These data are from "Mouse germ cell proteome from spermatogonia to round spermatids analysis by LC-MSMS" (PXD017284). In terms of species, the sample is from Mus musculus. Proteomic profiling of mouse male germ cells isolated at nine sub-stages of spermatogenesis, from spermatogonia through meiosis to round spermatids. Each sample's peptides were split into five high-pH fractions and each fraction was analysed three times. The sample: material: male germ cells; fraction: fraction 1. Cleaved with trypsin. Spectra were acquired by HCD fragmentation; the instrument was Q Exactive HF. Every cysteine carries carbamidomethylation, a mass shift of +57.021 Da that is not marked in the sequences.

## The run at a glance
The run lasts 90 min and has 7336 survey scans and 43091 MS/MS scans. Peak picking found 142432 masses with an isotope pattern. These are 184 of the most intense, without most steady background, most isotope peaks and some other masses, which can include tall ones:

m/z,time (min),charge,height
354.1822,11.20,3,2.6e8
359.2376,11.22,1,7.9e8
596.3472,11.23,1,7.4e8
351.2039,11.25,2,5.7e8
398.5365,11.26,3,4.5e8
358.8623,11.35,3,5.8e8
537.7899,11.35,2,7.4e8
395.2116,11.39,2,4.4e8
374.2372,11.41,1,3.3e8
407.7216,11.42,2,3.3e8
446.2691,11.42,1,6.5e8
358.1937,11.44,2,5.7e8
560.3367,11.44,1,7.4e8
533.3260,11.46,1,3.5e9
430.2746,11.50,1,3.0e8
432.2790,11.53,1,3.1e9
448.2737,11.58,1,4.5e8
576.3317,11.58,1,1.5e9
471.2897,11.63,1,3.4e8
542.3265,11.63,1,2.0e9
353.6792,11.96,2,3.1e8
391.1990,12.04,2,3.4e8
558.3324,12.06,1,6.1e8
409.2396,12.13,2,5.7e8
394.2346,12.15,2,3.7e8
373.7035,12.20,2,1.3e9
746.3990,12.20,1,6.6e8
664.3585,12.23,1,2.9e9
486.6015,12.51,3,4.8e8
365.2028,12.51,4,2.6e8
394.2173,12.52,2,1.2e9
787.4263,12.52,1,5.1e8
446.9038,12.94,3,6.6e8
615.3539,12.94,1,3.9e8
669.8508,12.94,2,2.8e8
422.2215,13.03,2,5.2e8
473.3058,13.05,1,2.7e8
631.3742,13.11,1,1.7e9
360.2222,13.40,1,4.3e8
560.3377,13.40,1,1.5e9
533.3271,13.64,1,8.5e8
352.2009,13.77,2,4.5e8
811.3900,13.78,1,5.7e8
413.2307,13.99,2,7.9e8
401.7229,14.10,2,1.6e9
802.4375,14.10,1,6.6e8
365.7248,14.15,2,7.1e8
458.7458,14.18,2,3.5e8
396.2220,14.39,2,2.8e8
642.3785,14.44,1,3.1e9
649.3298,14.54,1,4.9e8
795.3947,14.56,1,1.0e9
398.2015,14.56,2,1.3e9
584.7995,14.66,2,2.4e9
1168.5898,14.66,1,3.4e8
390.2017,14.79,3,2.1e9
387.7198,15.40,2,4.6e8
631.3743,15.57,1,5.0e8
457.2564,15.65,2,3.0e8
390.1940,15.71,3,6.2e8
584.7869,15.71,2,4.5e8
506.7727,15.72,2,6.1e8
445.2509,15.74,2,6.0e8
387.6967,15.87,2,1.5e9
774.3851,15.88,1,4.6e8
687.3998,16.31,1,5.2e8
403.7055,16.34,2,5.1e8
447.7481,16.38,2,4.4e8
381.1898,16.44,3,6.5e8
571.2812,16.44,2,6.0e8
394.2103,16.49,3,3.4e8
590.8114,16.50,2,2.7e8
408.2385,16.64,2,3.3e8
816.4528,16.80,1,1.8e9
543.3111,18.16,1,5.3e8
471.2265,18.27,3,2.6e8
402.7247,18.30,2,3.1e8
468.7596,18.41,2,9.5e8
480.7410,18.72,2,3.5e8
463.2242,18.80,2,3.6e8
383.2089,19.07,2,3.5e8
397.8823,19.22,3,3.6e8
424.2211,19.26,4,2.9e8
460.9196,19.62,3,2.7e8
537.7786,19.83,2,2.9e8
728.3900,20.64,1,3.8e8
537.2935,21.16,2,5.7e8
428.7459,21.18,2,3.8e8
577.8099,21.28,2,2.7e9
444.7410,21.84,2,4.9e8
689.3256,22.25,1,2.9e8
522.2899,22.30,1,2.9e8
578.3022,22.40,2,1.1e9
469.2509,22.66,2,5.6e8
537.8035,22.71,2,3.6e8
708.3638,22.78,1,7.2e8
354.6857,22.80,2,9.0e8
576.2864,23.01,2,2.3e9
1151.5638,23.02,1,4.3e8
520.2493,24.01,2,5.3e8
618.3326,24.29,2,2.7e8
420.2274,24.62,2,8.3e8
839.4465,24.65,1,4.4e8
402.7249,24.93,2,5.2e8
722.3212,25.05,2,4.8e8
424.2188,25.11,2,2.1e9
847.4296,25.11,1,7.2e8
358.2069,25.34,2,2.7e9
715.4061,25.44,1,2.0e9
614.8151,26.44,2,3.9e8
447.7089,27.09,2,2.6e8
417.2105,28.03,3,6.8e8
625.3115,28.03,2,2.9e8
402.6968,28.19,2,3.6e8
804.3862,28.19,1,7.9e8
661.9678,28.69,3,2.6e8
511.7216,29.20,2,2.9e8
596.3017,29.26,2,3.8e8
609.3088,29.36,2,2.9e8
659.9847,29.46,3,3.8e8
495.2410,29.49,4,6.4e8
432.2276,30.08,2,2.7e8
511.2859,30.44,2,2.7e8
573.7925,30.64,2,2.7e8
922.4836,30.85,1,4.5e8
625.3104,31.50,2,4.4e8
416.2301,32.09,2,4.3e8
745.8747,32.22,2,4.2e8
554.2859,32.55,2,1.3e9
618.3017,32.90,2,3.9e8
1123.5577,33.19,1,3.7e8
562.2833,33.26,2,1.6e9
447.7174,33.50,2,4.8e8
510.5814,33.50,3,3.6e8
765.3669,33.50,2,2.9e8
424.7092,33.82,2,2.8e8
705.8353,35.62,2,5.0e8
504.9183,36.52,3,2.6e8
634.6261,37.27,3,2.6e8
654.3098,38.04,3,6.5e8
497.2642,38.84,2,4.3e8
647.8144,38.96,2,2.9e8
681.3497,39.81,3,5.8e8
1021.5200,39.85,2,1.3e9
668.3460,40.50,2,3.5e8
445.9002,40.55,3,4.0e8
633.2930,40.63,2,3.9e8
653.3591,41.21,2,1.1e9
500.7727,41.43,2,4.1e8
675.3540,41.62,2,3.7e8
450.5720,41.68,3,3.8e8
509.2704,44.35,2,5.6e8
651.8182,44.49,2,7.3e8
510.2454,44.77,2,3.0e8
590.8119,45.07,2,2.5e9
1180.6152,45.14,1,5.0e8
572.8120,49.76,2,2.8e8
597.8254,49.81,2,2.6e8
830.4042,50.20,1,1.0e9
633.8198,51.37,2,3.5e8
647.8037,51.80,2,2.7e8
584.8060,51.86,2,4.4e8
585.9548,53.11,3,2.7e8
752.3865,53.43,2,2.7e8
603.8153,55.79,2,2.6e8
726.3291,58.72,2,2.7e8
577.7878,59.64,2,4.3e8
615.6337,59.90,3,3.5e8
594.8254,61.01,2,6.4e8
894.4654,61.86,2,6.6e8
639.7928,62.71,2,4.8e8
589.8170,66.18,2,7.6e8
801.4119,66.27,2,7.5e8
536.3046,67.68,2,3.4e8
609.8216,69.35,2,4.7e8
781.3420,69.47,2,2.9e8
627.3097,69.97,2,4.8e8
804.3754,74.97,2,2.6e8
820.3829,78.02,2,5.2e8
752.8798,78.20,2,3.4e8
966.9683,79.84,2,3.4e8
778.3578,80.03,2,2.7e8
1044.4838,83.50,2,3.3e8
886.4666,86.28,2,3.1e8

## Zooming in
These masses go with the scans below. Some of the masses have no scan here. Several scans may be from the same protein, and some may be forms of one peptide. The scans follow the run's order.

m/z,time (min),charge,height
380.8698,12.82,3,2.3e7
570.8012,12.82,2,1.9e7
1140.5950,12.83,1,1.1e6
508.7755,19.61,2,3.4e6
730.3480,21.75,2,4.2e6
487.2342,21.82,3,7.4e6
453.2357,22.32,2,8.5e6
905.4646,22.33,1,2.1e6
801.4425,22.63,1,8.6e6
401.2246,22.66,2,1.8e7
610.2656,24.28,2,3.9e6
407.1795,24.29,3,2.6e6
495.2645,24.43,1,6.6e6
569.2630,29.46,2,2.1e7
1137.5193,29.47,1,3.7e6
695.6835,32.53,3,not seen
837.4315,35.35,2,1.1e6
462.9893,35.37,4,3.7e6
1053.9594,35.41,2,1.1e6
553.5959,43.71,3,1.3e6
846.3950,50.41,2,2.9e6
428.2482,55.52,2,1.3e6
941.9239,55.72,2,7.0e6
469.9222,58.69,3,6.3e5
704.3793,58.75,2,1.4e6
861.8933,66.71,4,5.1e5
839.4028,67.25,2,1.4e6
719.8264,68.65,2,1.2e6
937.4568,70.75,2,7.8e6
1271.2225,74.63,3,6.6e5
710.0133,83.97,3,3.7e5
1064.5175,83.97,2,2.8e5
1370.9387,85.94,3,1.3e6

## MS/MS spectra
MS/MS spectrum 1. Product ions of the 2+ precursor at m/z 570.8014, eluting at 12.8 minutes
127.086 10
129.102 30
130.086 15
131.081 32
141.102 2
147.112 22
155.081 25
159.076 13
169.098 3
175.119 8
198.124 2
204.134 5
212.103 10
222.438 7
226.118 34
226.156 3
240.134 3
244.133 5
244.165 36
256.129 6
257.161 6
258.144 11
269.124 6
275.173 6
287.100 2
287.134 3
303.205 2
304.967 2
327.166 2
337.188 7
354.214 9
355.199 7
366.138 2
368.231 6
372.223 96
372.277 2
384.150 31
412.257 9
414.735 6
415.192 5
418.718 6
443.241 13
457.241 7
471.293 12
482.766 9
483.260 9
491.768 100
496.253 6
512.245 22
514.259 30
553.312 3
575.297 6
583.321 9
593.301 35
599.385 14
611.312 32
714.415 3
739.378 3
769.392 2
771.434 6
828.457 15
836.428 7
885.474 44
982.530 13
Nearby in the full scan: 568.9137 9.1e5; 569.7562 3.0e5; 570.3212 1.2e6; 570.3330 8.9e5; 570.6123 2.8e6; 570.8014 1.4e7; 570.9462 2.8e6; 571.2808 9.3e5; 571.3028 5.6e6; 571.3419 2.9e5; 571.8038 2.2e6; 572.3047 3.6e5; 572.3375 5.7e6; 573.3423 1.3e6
Top candidate: SAPGGGN[Deamidated]KVPQK (very high, 99%)
Ion assignments: {"127.086": "int PG-CO", "129.102": "y1-H2O", "130.086": "y1-NH3", "131.081": "a2", "141.102": "int AP-CO", "147.112": "y1", "155.081": "int PG", "159.076": "b2", "169.098": "int AP", "198.124": "int PQ-CO", "212.103": "int PGG", "226.118": "int PQ", "256.129": "b3", "257.161": "y2-H2O", "258.144": "y2-NH3", "269.124": "int PGGG", "275.173": "y2", "287.100": "int GGGN[Deamidated]", "354.214": "y3-H2O", "355.199": "y3-NH3", "372.223": "y3", "384.150": "int PGGGN[Deamidated]", "414.735": "y8(2+)", "443.241": "y9(2+)", "471.293": "y4", "483.260": "y10-NH3(2+)", "491.768": "y10(2+)", "512.245": "int PGGGN[Deamidated]K", "599.385": "y5", "714.415": "y6", "769.392": "b9", "771.434": "y7", "828.457": "y8", "885.474": "y9", "982.530": "y10"}

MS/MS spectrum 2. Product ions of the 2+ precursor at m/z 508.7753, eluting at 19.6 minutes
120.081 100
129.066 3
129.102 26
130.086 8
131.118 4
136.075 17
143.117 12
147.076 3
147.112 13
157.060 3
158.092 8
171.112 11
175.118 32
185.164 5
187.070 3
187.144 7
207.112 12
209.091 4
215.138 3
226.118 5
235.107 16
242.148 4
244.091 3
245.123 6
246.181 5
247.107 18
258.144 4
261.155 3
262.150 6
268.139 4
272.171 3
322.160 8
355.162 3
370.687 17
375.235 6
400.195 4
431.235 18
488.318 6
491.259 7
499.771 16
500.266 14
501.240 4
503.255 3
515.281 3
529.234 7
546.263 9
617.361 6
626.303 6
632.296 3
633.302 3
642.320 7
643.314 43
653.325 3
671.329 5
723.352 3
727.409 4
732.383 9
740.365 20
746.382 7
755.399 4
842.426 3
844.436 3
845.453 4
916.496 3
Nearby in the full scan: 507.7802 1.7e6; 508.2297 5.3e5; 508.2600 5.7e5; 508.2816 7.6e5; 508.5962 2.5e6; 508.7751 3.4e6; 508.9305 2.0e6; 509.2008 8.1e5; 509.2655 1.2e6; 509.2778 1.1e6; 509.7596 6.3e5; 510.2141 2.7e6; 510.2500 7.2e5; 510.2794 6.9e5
Top candidate: QRDELLSR (very high, 99%)
Ion assignments: {"158.092": "y1-NH3", "175.118": "y1", "245.123": "y2-NH3", "262.150": "y2", "268.139": "b2-NH3", "375.235": "y3", "400.195": "b3", "488.318": "y4", "499.771": "parent-H2O(2+)", "500.266": "parent-NH3(2+)", "501.240": "a4", "529.234": "b4", "617.361": "y5", "642.320": "b5", "727.409": "a6", "732.383": "y6", "755.399": "b6", "842.426": "b7"}

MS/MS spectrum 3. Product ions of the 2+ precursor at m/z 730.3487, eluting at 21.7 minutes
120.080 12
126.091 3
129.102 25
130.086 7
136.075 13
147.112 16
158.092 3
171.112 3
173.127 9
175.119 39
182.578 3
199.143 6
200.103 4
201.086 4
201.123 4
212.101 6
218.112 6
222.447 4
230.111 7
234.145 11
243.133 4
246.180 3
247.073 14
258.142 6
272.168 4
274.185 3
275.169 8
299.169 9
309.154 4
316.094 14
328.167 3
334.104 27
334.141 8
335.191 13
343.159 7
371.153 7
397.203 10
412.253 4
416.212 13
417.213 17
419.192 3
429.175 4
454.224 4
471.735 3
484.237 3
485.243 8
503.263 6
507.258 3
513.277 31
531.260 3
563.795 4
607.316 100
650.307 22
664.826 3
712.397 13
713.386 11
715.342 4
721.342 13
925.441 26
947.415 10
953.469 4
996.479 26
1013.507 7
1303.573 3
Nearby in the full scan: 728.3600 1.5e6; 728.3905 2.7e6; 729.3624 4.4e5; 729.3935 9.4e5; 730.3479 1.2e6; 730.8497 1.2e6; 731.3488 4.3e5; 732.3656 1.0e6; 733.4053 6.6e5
Top candidate: MDSIAGSERPGPSR (very high, 99%)
Ion assignments: {"158.092": "y1-NH3", "173.127": "int SI-CO", "175.119": "y1", "201.123": "int SI", "247.073": "b2", "316.094": "b3-H2O", "334.104": "b3", "429.175": "b4-H2O", "471.735": "y9(2+)", "507.258": "y10(2+)", "513.277": "y5", "563.795": "y11(2+)", "607.316": "y12(2+)", "664.826": "y13(2+)", "721.342": "parent-H2O(2+)", "925.441": "y9-NH3", "947.415": "b9", "996.479": "y10-NH3", "1013.507": "y10"}

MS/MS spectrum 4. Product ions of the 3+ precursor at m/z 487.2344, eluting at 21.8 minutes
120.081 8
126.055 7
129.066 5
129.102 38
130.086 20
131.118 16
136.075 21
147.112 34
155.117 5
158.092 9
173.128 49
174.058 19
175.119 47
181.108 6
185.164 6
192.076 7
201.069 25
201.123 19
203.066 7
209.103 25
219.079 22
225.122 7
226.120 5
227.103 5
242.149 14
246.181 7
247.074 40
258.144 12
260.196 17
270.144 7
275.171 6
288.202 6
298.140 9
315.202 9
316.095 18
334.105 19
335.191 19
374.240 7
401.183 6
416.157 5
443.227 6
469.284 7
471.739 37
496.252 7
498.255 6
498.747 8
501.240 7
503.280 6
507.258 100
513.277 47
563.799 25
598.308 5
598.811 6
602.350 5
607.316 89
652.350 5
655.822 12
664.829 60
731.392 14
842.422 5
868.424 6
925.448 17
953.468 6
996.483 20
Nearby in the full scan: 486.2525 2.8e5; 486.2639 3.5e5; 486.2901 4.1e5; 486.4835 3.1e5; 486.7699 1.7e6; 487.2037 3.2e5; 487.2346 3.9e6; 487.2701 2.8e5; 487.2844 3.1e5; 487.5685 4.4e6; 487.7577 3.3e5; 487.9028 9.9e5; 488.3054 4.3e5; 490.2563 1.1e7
Same neutral mass as scan 3, at another charge and at about the same time. Recurring here: scan 3's b3, y1, y5, y9(2+), y10(2+), y11(2+), y12(2+) and y13(2+).
Top candidate: MDSIAGSERPGPSR (very high, 99%)
Ion assignments: {"129.066": "int AG", "158.092": "y1-NH3", "173.128": "int SI-CO", "175.119": "y1", "201.123": "int SI", "203.066": "int DS", "219.079": "a2", "247.074": "b2", "316.095": "b3-H2O", "334.105": "b3", "335.191": "y6(2+)", "443.227": "y8(2+)", "471.739": "y9(2+)", "496.252": "y5-NH3", "498.255": "y10-H2O(2+)", "498.747": "y10-NH3(2+)", "507.258": "y10(2+)", "513.277": "y5", "563.799": "y11(2+)", "598.308": "y12-H2O(2+)", "598.811": "y12-H2O(2+) iso1", "607.316": "y12(2+)", "652.350": "y6-NH3", "655.822": "y13-H2O(2+)", "664.829": "y13(2+)", "868.424": "y8-NH3", "925.448": "y9-NH3", "996.483": "y10-NH3"}
Another precursor seems to contribute: LQEVEGAVK, charge 2, m/z 486.77; its peaks: y1 147.112, b2 242.149, y2 246.181, y4 374.240, y5 503.280, y6 602.350, y7 731.392

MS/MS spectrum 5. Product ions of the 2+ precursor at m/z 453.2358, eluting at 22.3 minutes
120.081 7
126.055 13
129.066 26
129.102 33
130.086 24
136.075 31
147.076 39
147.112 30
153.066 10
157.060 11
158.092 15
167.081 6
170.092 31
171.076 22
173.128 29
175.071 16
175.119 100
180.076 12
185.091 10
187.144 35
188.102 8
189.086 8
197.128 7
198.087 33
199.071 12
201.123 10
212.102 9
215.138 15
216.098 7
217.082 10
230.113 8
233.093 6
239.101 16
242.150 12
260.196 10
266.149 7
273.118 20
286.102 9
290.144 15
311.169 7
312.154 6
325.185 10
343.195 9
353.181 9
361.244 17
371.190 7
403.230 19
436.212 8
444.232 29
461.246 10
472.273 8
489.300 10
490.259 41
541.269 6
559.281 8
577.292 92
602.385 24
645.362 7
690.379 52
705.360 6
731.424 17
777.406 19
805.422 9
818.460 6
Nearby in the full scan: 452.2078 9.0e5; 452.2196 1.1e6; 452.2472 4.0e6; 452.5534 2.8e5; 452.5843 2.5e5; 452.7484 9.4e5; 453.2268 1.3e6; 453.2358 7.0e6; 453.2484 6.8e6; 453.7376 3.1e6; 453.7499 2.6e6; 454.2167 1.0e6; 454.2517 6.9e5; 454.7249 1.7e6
Top candidate: QSLSSIDR (very high, 99%)
Ion assignments: {"147.076": "int SS-CO", "157.060": "int SS-H2O", "158.092": "y1-NH3", "173.128": "int SL-CO", "175.071": "int SS", "175.119": "y1", "188.102": "a2", "198.087": "b2-H2O", "199.071": "b2-NH3", "201.123": "int SL", "216.098": "b2", "273.118": "y2-NH3", "290.144": "y2", "311.169": "b3-H2O", "312.154": "b3-NH3", "403.230": "y3", "444.232": "parent-H2O(2+)", "490.259": "y4", "559.281": "y5-H2O", "577.292": "y5", "690.379": "y6", "777.406": "y7"}

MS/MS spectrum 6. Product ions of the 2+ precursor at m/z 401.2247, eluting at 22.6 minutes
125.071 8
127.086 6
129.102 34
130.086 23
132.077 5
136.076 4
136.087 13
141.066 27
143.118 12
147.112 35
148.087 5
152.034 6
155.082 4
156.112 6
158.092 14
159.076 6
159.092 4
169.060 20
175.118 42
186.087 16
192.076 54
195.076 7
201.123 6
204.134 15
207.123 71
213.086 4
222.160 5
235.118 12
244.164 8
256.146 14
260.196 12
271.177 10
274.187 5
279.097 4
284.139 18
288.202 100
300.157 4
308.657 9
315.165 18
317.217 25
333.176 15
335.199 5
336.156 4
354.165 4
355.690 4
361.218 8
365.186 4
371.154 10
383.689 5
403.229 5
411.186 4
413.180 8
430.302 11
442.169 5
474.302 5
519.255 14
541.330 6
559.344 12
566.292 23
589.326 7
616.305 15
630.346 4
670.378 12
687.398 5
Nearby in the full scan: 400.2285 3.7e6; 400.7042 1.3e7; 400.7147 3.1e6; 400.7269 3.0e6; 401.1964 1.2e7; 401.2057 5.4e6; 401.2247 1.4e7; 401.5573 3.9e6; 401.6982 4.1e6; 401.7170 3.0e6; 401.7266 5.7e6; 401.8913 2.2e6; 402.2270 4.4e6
Top candidate: GGQELGLK (very high, 98%)
Ion assignments: {"129.102": "y1-H2O", "130.086": "y1-NH3", "147.112": "y1", "260.196": "y2", "317.217": "y3", "335.199": "y6-H2O(2+)", "430.302": "y4", "541.330": "y5-H2O", "559.344": "y5", "670.378": "y6-NH3", "687.398": "y6"}

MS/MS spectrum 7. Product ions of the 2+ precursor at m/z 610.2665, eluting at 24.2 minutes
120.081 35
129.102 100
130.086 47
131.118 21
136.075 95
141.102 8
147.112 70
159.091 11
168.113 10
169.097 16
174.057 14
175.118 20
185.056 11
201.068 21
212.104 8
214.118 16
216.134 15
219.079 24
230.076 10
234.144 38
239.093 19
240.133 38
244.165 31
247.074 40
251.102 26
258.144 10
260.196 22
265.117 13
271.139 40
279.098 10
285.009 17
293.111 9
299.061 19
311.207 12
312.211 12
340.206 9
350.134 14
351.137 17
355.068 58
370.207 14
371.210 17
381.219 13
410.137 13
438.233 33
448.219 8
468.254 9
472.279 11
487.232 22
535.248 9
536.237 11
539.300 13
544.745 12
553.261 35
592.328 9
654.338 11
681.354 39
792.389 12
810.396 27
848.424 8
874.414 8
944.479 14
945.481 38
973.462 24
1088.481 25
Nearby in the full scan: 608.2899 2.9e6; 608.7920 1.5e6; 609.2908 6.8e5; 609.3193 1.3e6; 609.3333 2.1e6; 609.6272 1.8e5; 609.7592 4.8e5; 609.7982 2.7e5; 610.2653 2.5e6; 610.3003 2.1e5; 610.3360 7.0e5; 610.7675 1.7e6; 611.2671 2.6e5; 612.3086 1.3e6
Top candidate: MDYEKN[Deamidated]GFSK (very high, 99%)
Ion assignments: {"120.081": "F immonium", "129.102": "y1-H2O", "130.086": "y1-NH3", "136.075": "Y immonium", "147.112": "y1", "216.134": "y2-H2O", "219.079": "a2", "234.144": "y2", "240.133": "int EK-H2O", "247.074": "b2", "251.102": "int DY-CO", "258.144": "int EK", "265.117": "int YE-CO", "279.098": "int DY", "293.111": "int YE", "410.137": "b3", "438.233": "y4", "448.219": "int KN[Deamidated]GF", "487.232": "y8(2+)", "535.248": "y5-H2O", "536.237": "y5-NH3", "544.745": "y9(2+)", "553.261": "y5", "681.354": "y6", "792.389": "y7-H2O", "810.396": "y7", "973.462": "y8", "1088.481": "y9"}

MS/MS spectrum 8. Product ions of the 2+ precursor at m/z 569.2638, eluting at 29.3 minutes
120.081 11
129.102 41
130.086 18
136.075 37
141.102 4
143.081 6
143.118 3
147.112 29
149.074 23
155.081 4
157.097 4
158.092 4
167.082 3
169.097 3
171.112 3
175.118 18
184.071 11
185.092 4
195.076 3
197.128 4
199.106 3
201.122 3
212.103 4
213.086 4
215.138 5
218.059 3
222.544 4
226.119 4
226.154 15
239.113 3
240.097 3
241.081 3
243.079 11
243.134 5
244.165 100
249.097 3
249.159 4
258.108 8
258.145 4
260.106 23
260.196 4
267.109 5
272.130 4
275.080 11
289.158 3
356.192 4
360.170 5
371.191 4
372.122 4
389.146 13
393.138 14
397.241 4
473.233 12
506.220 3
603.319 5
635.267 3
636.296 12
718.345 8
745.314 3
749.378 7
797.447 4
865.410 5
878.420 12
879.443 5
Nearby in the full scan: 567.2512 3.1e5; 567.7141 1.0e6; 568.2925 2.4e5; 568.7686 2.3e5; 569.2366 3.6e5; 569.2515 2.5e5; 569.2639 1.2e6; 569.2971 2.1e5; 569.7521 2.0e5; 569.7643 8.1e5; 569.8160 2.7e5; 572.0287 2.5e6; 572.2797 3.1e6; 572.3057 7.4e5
Top candidate: MQELYGGDPK (very high, 99%)
Ion assignments: {"129.102": "y1-H2O", "130.086": "y1-NH3", "136.075": "Y immonium", "147.112": "y1", "185.092": "int DP-CO", "213.086": "int DP", "215.138": "int EL-CO", "226.154": "y2-H2O", "240.097": "int QE-H2O", "243.079": "b2-NH3", "243.134": "int EL", "244.165": "y2", "258.108": "int QE", "260.106": "b2", "371.191": "int QEL", "372.122": "b3-NH3", "389.146": "b3", "393.138": "int YGGD", "473.233": "y5", "636.296": "y6", "749.378": "y7", "878.420": "y8"}

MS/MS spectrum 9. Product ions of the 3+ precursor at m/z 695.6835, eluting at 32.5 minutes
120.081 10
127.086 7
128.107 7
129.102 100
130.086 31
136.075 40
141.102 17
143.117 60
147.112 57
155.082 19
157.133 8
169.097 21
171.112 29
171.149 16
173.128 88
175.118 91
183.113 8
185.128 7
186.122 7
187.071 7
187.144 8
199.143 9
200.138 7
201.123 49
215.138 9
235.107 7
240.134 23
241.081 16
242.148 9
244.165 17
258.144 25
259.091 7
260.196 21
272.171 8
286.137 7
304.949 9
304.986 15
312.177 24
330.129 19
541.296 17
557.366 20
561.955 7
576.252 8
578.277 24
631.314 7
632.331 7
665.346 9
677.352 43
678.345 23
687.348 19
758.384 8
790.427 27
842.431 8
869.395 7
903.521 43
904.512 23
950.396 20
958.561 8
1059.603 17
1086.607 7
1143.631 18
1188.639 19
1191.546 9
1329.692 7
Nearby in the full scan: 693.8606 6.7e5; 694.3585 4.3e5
Top candidate: GLSSGPAGEGEGGAGSEKPTVLK (very high, 99%)
Ion assignments: {"129.102": "y1-H2O", "130.086": "y1-NH3", "143.117": "a2", "147.112": "y1", "171.112": "b2", "240.134": "b3-H2O", "258.144": "b3", "260.196": "y2", "557.366": "y5", "665.346": "y14(2+)", "758.384": "y16(2+)", "842.431": "y18(2+)", "958.561": "y9", "1086.607": "y11", "1143.631": "y12", "1329.692": "y14"}

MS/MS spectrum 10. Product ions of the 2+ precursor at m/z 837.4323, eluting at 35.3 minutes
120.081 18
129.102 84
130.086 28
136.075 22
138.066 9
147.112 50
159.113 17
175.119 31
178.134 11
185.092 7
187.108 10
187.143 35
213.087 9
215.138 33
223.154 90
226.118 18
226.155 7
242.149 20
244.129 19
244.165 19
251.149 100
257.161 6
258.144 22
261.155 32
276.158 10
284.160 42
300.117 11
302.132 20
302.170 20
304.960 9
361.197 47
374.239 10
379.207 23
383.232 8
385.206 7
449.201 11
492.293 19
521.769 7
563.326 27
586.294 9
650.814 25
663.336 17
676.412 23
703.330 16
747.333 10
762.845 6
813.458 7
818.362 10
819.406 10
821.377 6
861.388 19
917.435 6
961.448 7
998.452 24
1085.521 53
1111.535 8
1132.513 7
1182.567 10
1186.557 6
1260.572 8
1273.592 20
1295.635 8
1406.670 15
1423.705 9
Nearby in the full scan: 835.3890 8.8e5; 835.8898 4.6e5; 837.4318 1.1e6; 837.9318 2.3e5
Top candidate: HLQLAIHNDEELNK (moderate, 75%) / none of these (very low, 25%)
Ion assignments: {"129.102": "y1-H2O", "130.086": "y1-NH3", "147.112": "y1", "223.154": "a2", "242.149": "int LQ", "244.129": "y2-NH3", "251.149": "b2", "261.155": "y2", "361.197": "b3-H2O", "374.239": "y3", "379.207": "b3", "492.293": "b4", "521.769": "b9(2+)", "563.326": "b5", "586.294": "b10(2+)", "650.814": "b11(2+)", "676.412": "b6", "813.458": "b7", "861.388": "y7", "998.452": "y8", "1111.535": "y9", "1182.567": "y10", "1406.670": "y12-NH3", "1423.705": "y12"}

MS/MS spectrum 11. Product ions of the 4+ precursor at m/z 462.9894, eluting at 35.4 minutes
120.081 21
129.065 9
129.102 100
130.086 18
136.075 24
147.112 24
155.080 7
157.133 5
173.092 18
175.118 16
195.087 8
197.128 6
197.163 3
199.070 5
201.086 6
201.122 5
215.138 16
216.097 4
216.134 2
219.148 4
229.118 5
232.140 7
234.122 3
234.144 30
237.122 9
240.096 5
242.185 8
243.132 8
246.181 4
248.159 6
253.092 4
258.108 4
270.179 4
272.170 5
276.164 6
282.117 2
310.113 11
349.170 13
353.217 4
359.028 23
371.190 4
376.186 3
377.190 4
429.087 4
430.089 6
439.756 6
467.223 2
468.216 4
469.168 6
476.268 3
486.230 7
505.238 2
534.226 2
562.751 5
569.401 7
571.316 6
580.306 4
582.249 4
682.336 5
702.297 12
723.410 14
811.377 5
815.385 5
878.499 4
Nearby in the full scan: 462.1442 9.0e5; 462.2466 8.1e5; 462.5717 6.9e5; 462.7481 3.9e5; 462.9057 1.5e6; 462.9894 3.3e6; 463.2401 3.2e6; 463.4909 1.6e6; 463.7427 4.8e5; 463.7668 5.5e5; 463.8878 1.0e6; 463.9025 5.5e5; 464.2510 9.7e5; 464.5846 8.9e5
Top candidate: no reliable match

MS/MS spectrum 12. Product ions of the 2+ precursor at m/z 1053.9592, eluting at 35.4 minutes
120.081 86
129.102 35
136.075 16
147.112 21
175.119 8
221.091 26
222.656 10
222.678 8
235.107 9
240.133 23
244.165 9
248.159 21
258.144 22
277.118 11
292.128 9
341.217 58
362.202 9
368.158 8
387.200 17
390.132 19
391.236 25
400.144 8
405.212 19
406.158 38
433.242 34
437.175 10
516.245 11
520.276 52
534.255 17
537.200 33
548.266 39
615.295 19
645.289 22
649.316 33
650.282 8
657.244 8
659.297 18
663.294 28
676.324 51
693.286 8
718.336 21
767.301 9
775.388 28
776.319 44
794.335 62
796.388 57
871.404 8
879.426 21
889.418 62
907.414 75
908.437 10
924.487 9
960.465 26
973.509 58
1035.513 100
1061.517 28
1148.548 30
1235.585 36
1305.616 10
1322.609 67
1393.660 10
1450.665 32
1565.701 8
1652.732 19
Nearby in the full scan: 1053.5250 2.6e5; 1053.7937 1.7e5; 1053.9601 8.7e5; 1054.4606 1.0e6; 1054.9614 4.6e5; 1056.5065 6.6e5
Top candidate: YGFSSDGASSSTANVQDANTK (very high, 99%)
Ion assignments: {"120.081": "F immonium", "129.102": "y1-H2O", "136.075": "Y immonium", "147.112": "y1", "221.091": "b2", "248.159": "y2", "292.128": "int GFS", "362.202": "y3", "368.158": "b3", "433.242": "y4", "437.175": "b4-H2O", "548.266": "y5", "657.244": "b6", "659.297": "y6-NH3", "676.324": "y6", "767.301": "b8-H2O", "775.388": "y7", "960.465": "y9", "1061.517": "y10", "1148.548": "y11", "1235.585": "y12", "1322.609": "y13", "1393.660": "y14", "1450.665": "y15", "1565.701": "y16", "1652.732": "y17"}

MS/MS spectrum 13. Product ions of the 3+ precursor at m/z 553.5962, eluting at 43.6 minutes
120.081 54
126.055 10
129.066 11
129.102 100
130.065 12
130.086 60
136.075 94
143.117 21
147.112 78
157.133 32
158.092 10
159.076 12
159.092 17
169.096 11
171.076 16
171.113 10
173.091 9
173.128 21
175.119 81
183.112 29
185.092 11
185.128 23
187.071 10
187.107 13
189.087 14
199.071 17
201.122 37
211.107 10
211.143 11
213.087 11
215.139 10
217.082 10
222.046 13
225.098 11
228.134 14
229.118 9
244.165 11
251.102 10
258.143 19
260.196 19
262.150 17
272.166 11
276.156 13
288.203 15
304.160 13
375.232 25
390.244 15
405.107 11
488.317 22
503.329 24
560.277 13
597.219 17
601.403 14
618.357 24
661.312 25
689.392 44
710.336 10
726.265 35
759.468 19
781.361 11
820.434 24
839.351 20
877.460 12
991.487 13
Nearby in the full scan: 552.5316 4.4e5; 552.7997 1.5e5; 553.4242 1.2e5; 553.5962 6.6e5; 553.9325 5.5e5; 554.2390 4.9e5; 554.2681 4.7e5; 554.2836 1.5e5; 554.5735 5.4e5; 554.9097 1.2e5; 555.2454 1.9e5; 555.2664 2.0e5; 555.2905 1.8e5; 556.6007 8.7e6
Top candidate: HSEQDELMADISKR (very high, 99%)
Ion assignments: {"158.092": "y1-NH3", "175.119": "y1", "225.098": "b2", "390.244": "y3", "503.329": "y4", "618.357": "y5", "689.392": "y6", "726.265": "b6", "820.434": "y7", "839.351": "b7"}

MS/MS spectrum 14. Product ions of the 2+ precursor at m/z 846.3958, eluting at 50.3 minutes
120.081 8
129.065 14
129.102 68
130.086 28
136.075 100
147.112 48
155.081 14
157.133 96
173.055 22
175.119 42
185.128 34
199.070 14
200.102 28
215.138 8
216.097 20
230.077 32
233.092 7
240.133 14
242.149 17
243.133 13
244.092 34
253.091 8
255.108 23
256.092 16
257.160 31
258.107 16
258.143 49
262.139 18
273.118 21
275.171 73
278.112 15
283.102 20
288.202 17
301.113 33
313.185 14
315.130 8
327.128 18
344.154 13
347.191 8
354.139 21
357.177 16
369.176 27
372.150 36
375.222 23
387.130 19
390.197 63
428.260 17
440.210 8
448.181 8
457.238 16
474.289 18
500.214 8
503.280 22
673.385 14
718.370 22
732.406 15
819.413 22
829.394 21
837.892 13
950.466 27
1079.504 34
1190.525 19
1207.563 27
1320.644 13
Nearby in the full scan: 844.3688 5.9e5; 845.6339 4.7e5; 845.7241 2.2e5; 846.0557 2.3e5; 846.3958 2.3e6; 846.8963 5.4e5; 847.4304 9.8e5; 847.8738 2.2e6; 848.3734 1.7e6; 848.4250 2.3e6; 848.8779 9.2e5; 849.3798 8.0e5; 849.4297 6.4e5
Top candidate: GDGAALQEMTSQIN[Deamidated]QK (very high, 99%)
Ion assignments: {"129.102": "y1-H2O", "130.086": "y1-NH3", "147.112": "y1", "173.055": "b2", "200.102": "int GAA", "230.077": "b3", "244.092": "int DGA", "257.160": "y2-H2O", "258.143": "y2-NH3", "273.118": "a4", "275.171": "y2", "283.102": "b4-H2O", "301.113": "b4", "313.185": "int ALQ", "315.130": "int DGAA", "344.154": "a5", "354.139": "b5-H2O", "357.177": "int QIN[Deamidated]", "372.150": "b5", "390.197": "y3", "448.181": "int MTSQ", "503.280": "y4", "718.370": "y6", "819.413": "y7", "837.892": "parent-NH3(2+)", "950.466": "y8", "1079.504": "y9", "1190.525": "y10-NH3", "1207.563": "y10", "1320.644": "y11"}

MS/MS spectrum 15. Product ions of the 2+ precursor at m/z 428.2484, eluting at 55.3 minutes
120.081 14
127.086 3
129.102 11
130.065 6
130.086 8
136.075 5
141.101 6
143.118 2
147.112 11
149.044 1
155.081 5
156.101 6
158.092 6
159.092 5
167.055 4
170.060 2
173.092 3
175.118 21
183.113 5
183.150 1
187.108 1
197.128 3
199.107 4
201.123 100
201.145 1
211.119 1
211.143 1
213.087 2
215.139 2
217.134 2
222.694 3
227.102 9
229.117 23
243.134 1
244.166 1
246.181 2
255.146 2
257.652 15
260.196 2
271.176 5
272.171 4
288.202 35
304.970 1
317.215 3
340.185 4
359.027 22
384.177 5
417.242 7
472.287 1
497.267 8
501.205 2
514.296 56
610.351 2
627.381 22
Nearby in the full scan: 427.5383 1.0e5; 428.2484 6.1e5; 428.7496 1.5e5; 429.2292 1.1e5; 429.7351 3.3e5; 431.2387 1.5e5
Top candidate: DILPEIR (very low, 30%) / DLIPELR (very low, 30%) / DIIPELR (very low, 20%) / none of these (very low, 20%)
Leucine and isoleucine cannot be told apart here.
Ion assignments for the first candidate: {"158.092": "y1-NH3", "175.118": "y1", "183.150": "int LP-CO", "199.107": "int PE-CO", "201.123": "a2", "211.143": "int LP", "215.139": "int EI-CO", "227.102": "int PE", "229.117": "b2", "243.134": "int EI", "257.652": "y4(2+)", "271.176": "y2-NH3", "288.202": "y2", "340.185": "int LPE", "417.242": "y3", "497.267": "y4-NH3", "514.296": "y4", "610.351": "y5-NH3", "627.381": "y5"}

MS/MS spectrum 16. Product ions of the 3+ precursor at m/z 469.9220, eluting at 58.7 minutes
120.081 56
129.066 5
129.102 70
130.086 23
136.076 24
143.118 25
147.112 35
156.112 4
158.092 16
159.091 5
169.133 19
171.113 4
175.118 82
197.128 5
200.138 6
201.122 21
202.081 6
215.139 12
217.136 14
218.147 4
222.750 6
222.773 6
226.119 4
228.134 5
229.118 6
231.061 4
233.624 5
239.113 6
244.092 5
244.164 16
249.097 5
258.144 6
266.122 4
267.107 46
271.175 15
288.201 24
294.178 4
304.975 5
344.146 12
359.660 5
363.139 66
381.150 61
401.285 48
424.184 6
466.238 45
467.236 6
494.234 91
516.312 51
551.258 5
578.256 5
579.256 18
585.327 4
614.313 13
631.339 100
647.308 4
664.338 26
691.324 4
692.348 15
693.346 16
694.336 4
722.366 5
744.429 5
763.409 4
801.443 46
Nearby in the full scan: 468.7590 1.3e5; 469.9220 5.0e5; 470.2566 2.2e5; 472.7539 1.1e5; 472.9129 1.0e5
Top candidate: HENIIGIN[Deamidated]DIIR (very high, 99%)
Ion assignments: {"143.118": "int IG-CO", "158.092": "y1-NH3", "171.113": "int IG", "175.118": "y1", "200.138": "int NI-CO", "201.122": "int IN[Deamidated]-CO", "228.134": "int NI", "229.118": "int IN[Deamidated]", "231.061": "int N[Deamidated]D", "239.113": "a2", "244.092": "int EN", "249.097": "b2-H2O", "267.107": "b2", "271.175": "y2-NH3", "288.201": "y2", "344.146": "int IN[Deamidated]D", "363.139": "b3-H2O", "381.150": "b3", "401.285": "y3", "466.238": "a4", "494.234": "b4", "516.312": "y4", "614.313": "y5-NH3", "631.339": "y5", "647.308": "b6-NH3", "664.338": "b6", "744.429": "y6", "801.443": "y7"}

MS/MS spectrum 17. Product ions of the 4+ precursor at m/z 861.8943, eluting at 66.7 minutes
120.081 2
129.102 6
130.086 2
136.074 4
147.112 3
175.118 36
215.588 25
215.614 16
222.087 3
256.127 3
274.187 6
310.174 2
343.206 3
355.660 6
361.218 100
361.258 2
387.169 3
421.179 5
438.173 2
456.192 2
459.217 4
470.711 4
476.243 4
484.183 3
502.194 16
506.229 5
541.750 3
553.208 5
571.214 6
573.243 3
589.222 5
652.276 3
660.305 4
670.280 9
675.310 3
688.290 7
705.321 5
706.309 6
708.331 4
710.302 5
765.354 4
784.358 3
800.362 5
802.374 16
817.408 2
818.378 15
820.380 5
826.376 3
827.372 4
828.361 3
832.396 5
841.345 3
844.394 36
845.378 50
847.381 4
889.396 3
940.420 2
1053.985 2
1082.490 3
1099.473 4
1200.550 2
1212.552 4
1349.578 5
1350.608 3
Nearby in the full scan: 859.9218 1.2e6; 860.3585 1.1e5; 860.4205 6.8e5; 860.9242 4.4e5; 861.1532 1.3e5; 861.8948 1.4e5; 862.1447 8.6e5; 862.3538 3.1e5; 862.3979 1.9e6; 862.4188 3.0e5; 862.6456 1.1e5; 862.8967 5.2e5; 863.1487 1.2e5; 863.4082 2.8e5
Top candidate: KEDAEHMVAAQQDTLDAEIHIETENQGMYK (high, 90%)
Ion assignments: {"129.102": "y1-H2O", "130.086": "y1-NH3", "136.074": "Y immonium", "147.112": "y1", "310.174": "y2", "355.660": "b6(2+)", "421.179": "b7(2+)", "470.711": "b8(2+)", "506.229": "b9(2+)", "541.750": "b10(2+)", "573.243": "b5", "675.310": "y11(2+)", "710.302": "b6", "841.345": "b7", "889.396": "y15(2+)", "940.420": "b8", "1053.985": "y18(2+)", "1082.490": "b10", "1099.473": "y9", "1212.552": "y10"}

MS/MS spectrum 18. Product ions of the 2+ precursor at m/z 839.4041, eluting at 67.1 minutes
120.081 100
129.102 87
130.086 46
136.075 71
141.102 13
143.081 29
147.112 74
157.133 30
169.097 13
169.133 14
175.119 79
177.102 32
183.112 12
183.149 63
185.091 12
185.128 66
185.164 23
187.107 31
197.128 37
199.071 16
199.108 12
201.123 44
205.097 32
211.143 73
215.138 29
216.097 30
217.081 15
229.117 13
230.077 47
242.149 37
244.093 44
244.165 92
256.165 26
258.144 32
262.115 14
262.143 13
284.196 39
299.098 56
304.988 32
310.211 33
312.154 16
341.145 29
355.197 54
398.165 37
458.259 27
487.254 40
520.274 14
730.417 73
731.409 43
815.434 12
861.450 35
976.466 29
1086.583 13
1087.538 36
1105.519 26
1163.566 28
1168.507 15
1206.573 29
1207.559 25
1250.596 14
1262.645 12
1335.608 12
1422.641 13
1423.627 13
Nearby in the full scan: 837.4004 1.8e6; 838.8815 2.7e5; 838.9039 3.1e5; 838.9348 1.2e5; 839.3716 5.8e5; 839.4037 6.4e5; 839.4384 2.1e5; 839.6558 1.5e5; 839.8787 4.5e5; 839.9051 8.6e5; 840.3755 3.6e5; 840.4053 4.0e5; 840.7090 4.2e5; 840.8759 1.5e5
Top candidate: AAISETEDMPLFEPK (very high, 99%)
Ion assignments: {"120.081": "F immonium", "129.102": "y1-H2O", "130.086": "y1-NH3", "143.081": "b2", "147.112": "y1", "244.165": "y2", "256.165": "b3", "355.197": "y3-H2O", "487.254": "int PLFE", "520.274": "y4", "730.417": "y6", "861.450": "y7", "1105.519": "y9", "1206.573": "y10", "1335.608": "y11", "1422.641": "y12"}

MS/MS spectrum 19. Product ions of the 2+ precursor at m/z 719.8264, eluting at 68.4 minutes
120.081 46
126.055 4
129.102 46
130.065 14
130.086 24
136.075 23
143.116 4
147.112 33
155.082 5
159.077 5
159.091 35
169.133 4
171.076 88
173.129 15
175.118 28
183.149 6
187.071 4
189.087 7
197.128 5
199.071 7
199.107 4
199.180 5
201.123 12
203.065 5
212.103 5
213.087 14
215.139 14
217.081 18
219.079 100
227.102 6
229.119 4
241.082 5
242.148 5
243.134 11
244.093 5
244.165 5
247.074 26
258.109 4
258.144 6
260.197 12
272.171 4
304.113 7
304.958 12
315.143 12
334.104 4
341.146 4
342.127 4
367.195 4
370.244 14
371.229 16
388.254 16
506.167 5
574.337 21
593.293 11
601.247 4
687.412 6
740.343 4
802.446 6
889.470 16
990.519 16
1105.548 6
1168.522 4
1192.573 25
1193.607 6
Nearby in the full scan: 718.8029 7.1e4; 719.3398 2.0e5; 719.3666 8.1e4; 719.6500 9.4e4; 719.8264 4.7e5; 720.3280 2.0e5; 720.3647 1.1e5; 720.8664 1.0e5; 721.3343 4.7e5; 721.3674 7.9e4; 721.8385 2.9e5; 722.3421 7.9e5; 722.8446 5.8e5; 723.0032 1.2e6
Top candidate: DMSDTSDLWQIK (very high, 99%)
Ion assignments: {"129.102": "y1-H2O", "130.086": "y1-NH3", "147.112": "y1", "159.091": "W immonium", "171.076": "int TS-H2O", "189.087": "int TS", "199.071": "int DT-H2O", "201.123": "int DL-CO", "203.065": "int SD", "217.081": "int DT", "219.079": "a2", "229.119": "int DL", "242.148": "int QI", "247.074": "b2", "260.197": "y2", "304.113": "int SDT", "315.143": "int WQ", "334.104": "b3", "370.244": "y3-H2O", "371.229": "y3-NH3", "388.254": "y3", "574.337": "y4", "687.412": "y5", "802.446": "y6", "889.470": "y7", "990.519": "y8", "1105.548": "y9", "1192.573": "y10"}

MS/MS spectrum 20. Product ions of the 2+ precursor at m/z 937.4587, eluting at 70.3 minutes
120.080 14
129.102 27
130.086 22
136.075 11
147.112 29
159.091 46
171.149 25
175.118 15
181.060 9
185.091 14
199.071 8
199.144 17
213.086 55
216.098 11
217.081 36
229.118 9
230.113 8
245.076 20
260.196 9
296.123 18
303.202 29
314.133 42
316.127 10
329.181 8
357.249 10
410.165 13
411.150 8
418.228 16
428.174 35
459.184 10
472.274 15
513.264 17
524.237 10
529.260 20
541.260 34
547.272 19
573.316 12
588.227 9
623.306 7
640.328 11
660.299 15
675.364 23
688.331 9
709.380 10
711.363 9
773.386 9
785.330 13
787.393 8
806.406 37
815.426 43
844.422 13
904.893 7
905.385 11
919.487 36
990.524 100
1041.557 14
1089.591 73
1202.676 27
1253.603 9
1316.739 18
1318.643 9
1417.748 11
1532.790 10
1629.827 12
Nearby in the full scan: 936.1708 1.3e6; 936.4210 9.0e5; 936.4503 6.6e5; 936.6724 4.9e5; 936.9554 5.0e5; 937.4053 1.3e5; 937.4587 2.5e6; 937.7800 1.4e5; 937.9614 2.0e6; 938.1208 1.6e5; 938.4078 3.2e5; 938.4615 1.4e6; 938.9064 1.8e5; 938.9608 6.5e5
Top candidate: DEPDTNLVALMKEDGVK (very high, 99%)
Ion assignments: {"129.102": "y1-H2O", "130.086": "y1-NH3", "147.112": "y1", "185.091": "int PD-CO", "213.086": "int PD", "216.098": "int TN", "217.081": "a2", "245.076": "b2", "303.202": "y3", "314.133": "a3", "329.181": "int TNL", "418.228": "y4", "428.174": "int PDTN", "529.260": "y5-H2O", "541.260": "int PDTNL", "547.272": "y5", "640.328": "int PDTNLV", "675.364": "y6", "709.380": "y13(2+)", "785.330": "b7", "806.406": "y7", "815.426": "y15(2+)", "919.487": "y8", "990.524": "y9", "1089.591": "y10", "1202.676": "y11", "1532.790": "y14", "1629.827": "y15"}

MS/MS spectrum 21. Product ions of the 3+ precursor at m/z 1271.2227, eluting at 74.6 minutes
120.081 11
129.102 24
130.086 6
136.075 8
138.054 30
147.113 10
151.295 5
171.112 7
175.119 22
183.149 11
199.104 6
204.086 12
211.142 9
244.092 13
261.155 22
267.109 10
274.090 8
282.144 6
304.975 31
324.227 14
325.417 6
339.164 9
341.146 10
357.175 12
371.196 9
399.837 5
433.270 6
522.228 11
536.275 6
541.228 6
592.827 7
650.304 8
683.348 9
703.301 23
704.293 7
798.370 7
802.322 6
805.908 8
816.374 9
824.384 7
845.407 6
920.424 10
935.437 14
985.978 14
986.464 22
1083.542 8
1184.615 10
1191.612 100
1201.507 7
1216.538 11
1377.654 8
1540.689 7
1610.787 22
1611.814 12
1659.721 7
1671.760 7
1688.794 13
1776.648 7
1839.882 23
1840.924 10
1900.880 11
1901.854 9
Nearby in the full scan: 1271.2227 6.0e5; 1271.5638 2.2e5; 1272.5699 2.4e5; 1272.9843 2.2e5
Top candidate: EGLGSNYLGGCSPTEEEEPDPTNLNVDHDFFQNK via the M+2 peak (high, 85%) / none of these (very low, 15%)
Ion assignments: {"120.081": "F immonium", "129.102": "y1-H2O", "130.086": "y1-NH3", "136.075": "Y immonium", "147.113": "y1", "261.155": "y2", "282.144": "b3-H2O", "339.164": "b4-H2O", "357.175": "b4", "536.275": "y4", "541.228": "b6-NH3", "683.348": "y5", "703.301": "b7-H2O", "704.293": "b7-NH3", "798.370": "y6", "935.437": "y7", "1671.760": "y14-NH3", "1688.794": "y14", "1900.880": "y16"}

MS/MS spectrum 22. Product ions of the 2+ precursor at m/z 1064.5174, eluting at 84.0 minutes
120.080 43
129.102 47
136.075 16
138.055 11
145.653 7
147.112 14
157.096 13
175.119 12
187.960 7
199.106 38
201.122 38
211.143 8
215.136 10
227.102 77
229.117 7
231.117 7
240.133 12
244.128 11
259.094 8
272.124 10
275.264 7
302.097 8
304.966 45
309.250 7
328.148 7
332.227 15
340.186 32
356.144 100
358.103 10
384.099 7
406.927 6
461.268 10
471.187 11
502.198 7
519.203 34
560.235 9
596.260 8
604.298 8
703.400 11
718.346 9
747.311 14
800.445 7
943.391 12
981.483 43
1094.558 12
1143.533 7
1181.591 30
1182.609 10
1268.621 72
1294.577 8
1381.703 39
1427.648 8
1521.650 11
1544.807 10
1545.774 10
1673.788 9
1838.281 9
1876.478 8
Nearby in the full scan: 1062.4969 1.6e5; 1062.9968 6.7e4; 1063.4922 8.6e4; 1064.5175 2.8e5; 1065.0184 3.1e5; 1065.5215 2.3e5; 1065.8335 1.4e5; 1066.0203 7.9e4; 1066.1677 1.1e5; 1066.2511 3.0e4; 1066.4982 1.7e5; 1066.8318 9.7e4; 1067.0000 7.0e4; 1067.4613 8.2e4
Top candidate: DLPEEYLSSIYDEIEGKK (very high, 99%)
Ion assignments: {"129.102": "y1-H2O", "136.075": "Y immonium", "147.112": "y1", "201.122": "a2", "229.117": "b2", "332.227": "y3", "340.186": "int LPE", "356.144": "int PEE", "461.268": "y4", "519.203": "int PEEY", "703.400": "y6", "747.311": "b6", "981.483": "y8", "1094.558": "y9", "1181.591": "y10", "1268.621": "y11", "1381.703": "y12", "1544.807": "y13", "1673.788": "y14"}

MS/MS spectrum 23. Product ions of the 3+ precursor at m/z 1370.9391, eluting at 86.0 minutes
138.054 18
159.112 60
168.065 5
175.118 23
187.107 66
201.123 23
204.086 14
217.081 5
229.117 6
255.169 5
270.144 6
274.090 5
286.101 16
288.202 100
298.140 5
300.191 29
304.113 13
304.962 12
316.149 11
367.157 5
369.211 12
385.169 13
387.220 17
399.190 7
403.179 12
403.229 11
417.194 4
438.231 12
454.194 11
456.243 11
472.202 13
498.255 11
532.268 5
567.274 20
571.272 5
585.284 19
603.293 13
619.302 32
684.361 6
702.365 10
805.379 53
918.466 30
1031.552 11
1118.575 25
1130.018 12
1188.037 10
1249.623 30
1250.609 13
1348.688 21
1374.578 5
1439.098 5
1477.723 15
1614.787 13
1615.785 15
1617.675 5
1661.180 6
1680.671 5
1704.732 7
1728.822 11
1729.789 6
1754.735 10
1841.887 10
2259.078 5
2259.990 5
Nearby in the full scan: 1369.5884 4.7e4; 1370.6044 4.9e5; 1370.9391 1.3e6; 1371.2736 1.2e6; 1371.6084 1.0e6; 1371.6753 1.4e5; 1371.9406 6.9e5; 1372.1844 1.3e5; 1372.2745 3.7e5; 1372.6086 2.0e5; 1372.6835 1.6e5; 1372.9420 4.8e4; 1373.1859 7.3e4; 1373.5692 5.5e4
Top candidate: SVLSSEVSSGTEAEEEDDGMNDLNHEVMSLIWSEDLR via the M+1 peak (high, 95%)
Ion assignments: {"159.112": "a2", "175.118": "y1", "187.107": "b2", "201.123": "int LS", "217.081": "int SE", "229.117": "int EV", "286.101": "int SSE-H2O", "288.202": "y2", "298.140": "int SEV-H2O", "300.191": "b3", "304.113": "int SSE", "316.149": "int SEV", "369.211": "b4-H2O", "387.220": "b4", "403.179": "int SSEV", "403.229": "y3", "417.194": "int LSSE", "456.243": "b5-H2O", "532.268": "y4", "585.284": "b6-H2O", "603.293": "b6", "619.302": "y5", "684.361": "b7-H2O", "702.365": "b7", "805.379": "y6", "918.466": "y7", "1031.552": "y8", "1118.575": "y9", "1130.018": "y19(2+)", "1249.623": "y10", "1348.688": "y11", "1477.723": "y12", "1614.787": "y13", "1615.785": "y13 iso1", "1617.675": "y28(2+)", "1661.180": "y29(2+)", "1704.732": "y30(2+)", "1728.822": "y14", "1841.887": "y15", "2259.078": "y19"}

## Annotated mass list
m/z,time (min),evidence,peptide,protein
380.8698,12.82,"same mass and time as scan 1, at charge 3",SAPGGGN[Deamidated]KVPQK,Npm1
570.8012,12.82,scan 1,SAPGGGN[Deamidated]KVPQK,Npm1
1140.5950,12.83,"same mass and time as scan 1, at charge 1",SAPGGGN[Deamidated]KVPQK,Npm1
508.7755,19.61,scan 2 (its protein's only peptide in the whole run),QRDELLSR,Gosr2 (rests on one peptide)
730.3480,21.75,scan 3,MDSIAGSERPGPSR,Htatsf1
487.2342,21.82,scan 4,MDSIAGSERPGPSR,Htatsf1
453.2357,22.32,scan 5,QSLSSIDR,Arfgef2
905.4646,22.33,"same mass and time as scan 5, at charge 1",QSLSSIDR,Arfgef2
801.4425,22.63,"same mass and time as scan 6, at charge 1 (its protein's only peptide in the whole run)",GGQELGLK,Lcmt1 (rests on one peptide)
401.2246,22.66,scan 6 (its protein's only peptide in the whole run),GGQELGLK,Lcmt1 (rests on one peptide)
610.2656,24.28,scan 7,MDYEKN[Deamidated]GFSK,Htatsf1
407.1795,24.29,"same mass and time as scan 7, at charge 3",MDYEKN[Deamidated]GFSK,Htatsf1
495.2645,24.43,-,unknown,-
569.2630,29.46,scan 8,MQELYGGDPK,Htatsf1
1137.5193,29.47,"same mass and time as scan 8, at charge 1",MQELYGGDPK,Htatsf1
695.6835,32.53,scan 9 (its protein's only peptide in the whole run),GLSSGPAGEGEGGAGSEKPTVLK,Slc45a4 (rests on one peptide)
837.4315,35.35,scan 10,HLQLAIHNDEELNK (uncertain),-
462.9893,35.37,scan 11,unknown,-
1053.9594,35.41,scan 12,YGFSSDGASSSTANVQDANTK,Htatsf1
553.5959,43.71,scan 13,HSEQDELMADISKR,Mia2
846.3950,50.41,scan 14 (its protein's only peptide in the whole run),GDGAALQEMTSQIN[Deamidated]QK,Tsr2 (rests on one peptide)
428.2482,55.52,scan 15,DILPEIR (I or L uncertain),Arfgef2 (or a close relative)
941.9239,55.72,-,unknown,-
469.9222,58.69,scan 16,HENIIGIN[Deamidated]DIIR,Mapk1
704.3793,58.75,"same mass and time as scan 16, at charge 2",HENIIGIN[Deamidated]DIIR,Mapk1
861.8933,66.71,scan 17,KEDAEHMVAAQQDTLDAEIHIETENQGMYK,Arfgef2
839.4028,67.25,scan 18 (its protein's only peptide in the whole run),AAISETEDMPLFEPK,Gon4l (rests on one peptide)
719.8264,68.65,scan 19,DMSDTSDLWQIK,Anapc1
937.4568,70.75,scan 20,DEPDTNLVALMKEDGVK,Ahsa1
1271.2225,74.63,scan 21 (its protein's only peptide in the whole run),EGLGSNYLGGCSPTEEEEPDPTNLNVDHDFFQNK via the M+2 peak,Foxred1 (rests on one peptide)
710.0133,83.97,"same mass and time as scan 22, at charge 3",DLPEEYLSSIYDEIEGKK,Arfgef2
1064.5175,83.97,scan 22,DLPEEYLSSIYDEIEGKK,Arfgef2
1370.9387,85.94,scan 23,SVLSSEVSSGTEAEEEDDGMNDLNHEVMSLIWSEDLR via the M+1 peak,Anapc1

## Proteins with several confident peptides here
- Scans 3, 4, 7, 8 and 12: 4 peptides of 17S U2 SnRNP complex component HTATSF1 (Htatsf1, Q8BGC0). These scans cover residues 18-27, 76-96, 386-399 and 508-517 of its 757 residues.
- Scans 5, 15, 17 and 22: 4 peptides of Brefeldin A-inhibited guanine nucleotide-exchange protein 2 (Arfgef2, A2A5R2). These scans cover residues 816-833, 1517-1524, 1582-1611 and 1753-1759 of its 1792 residues. 1 of the peptides could also come from a close relative.
- Scans 19 and 23: 2 peptides of Anaphase-promoting complex subunit 1 (Anapc1, P53995). These scans cover residues 997-1033 and 1804-1815 of its 1944 residues.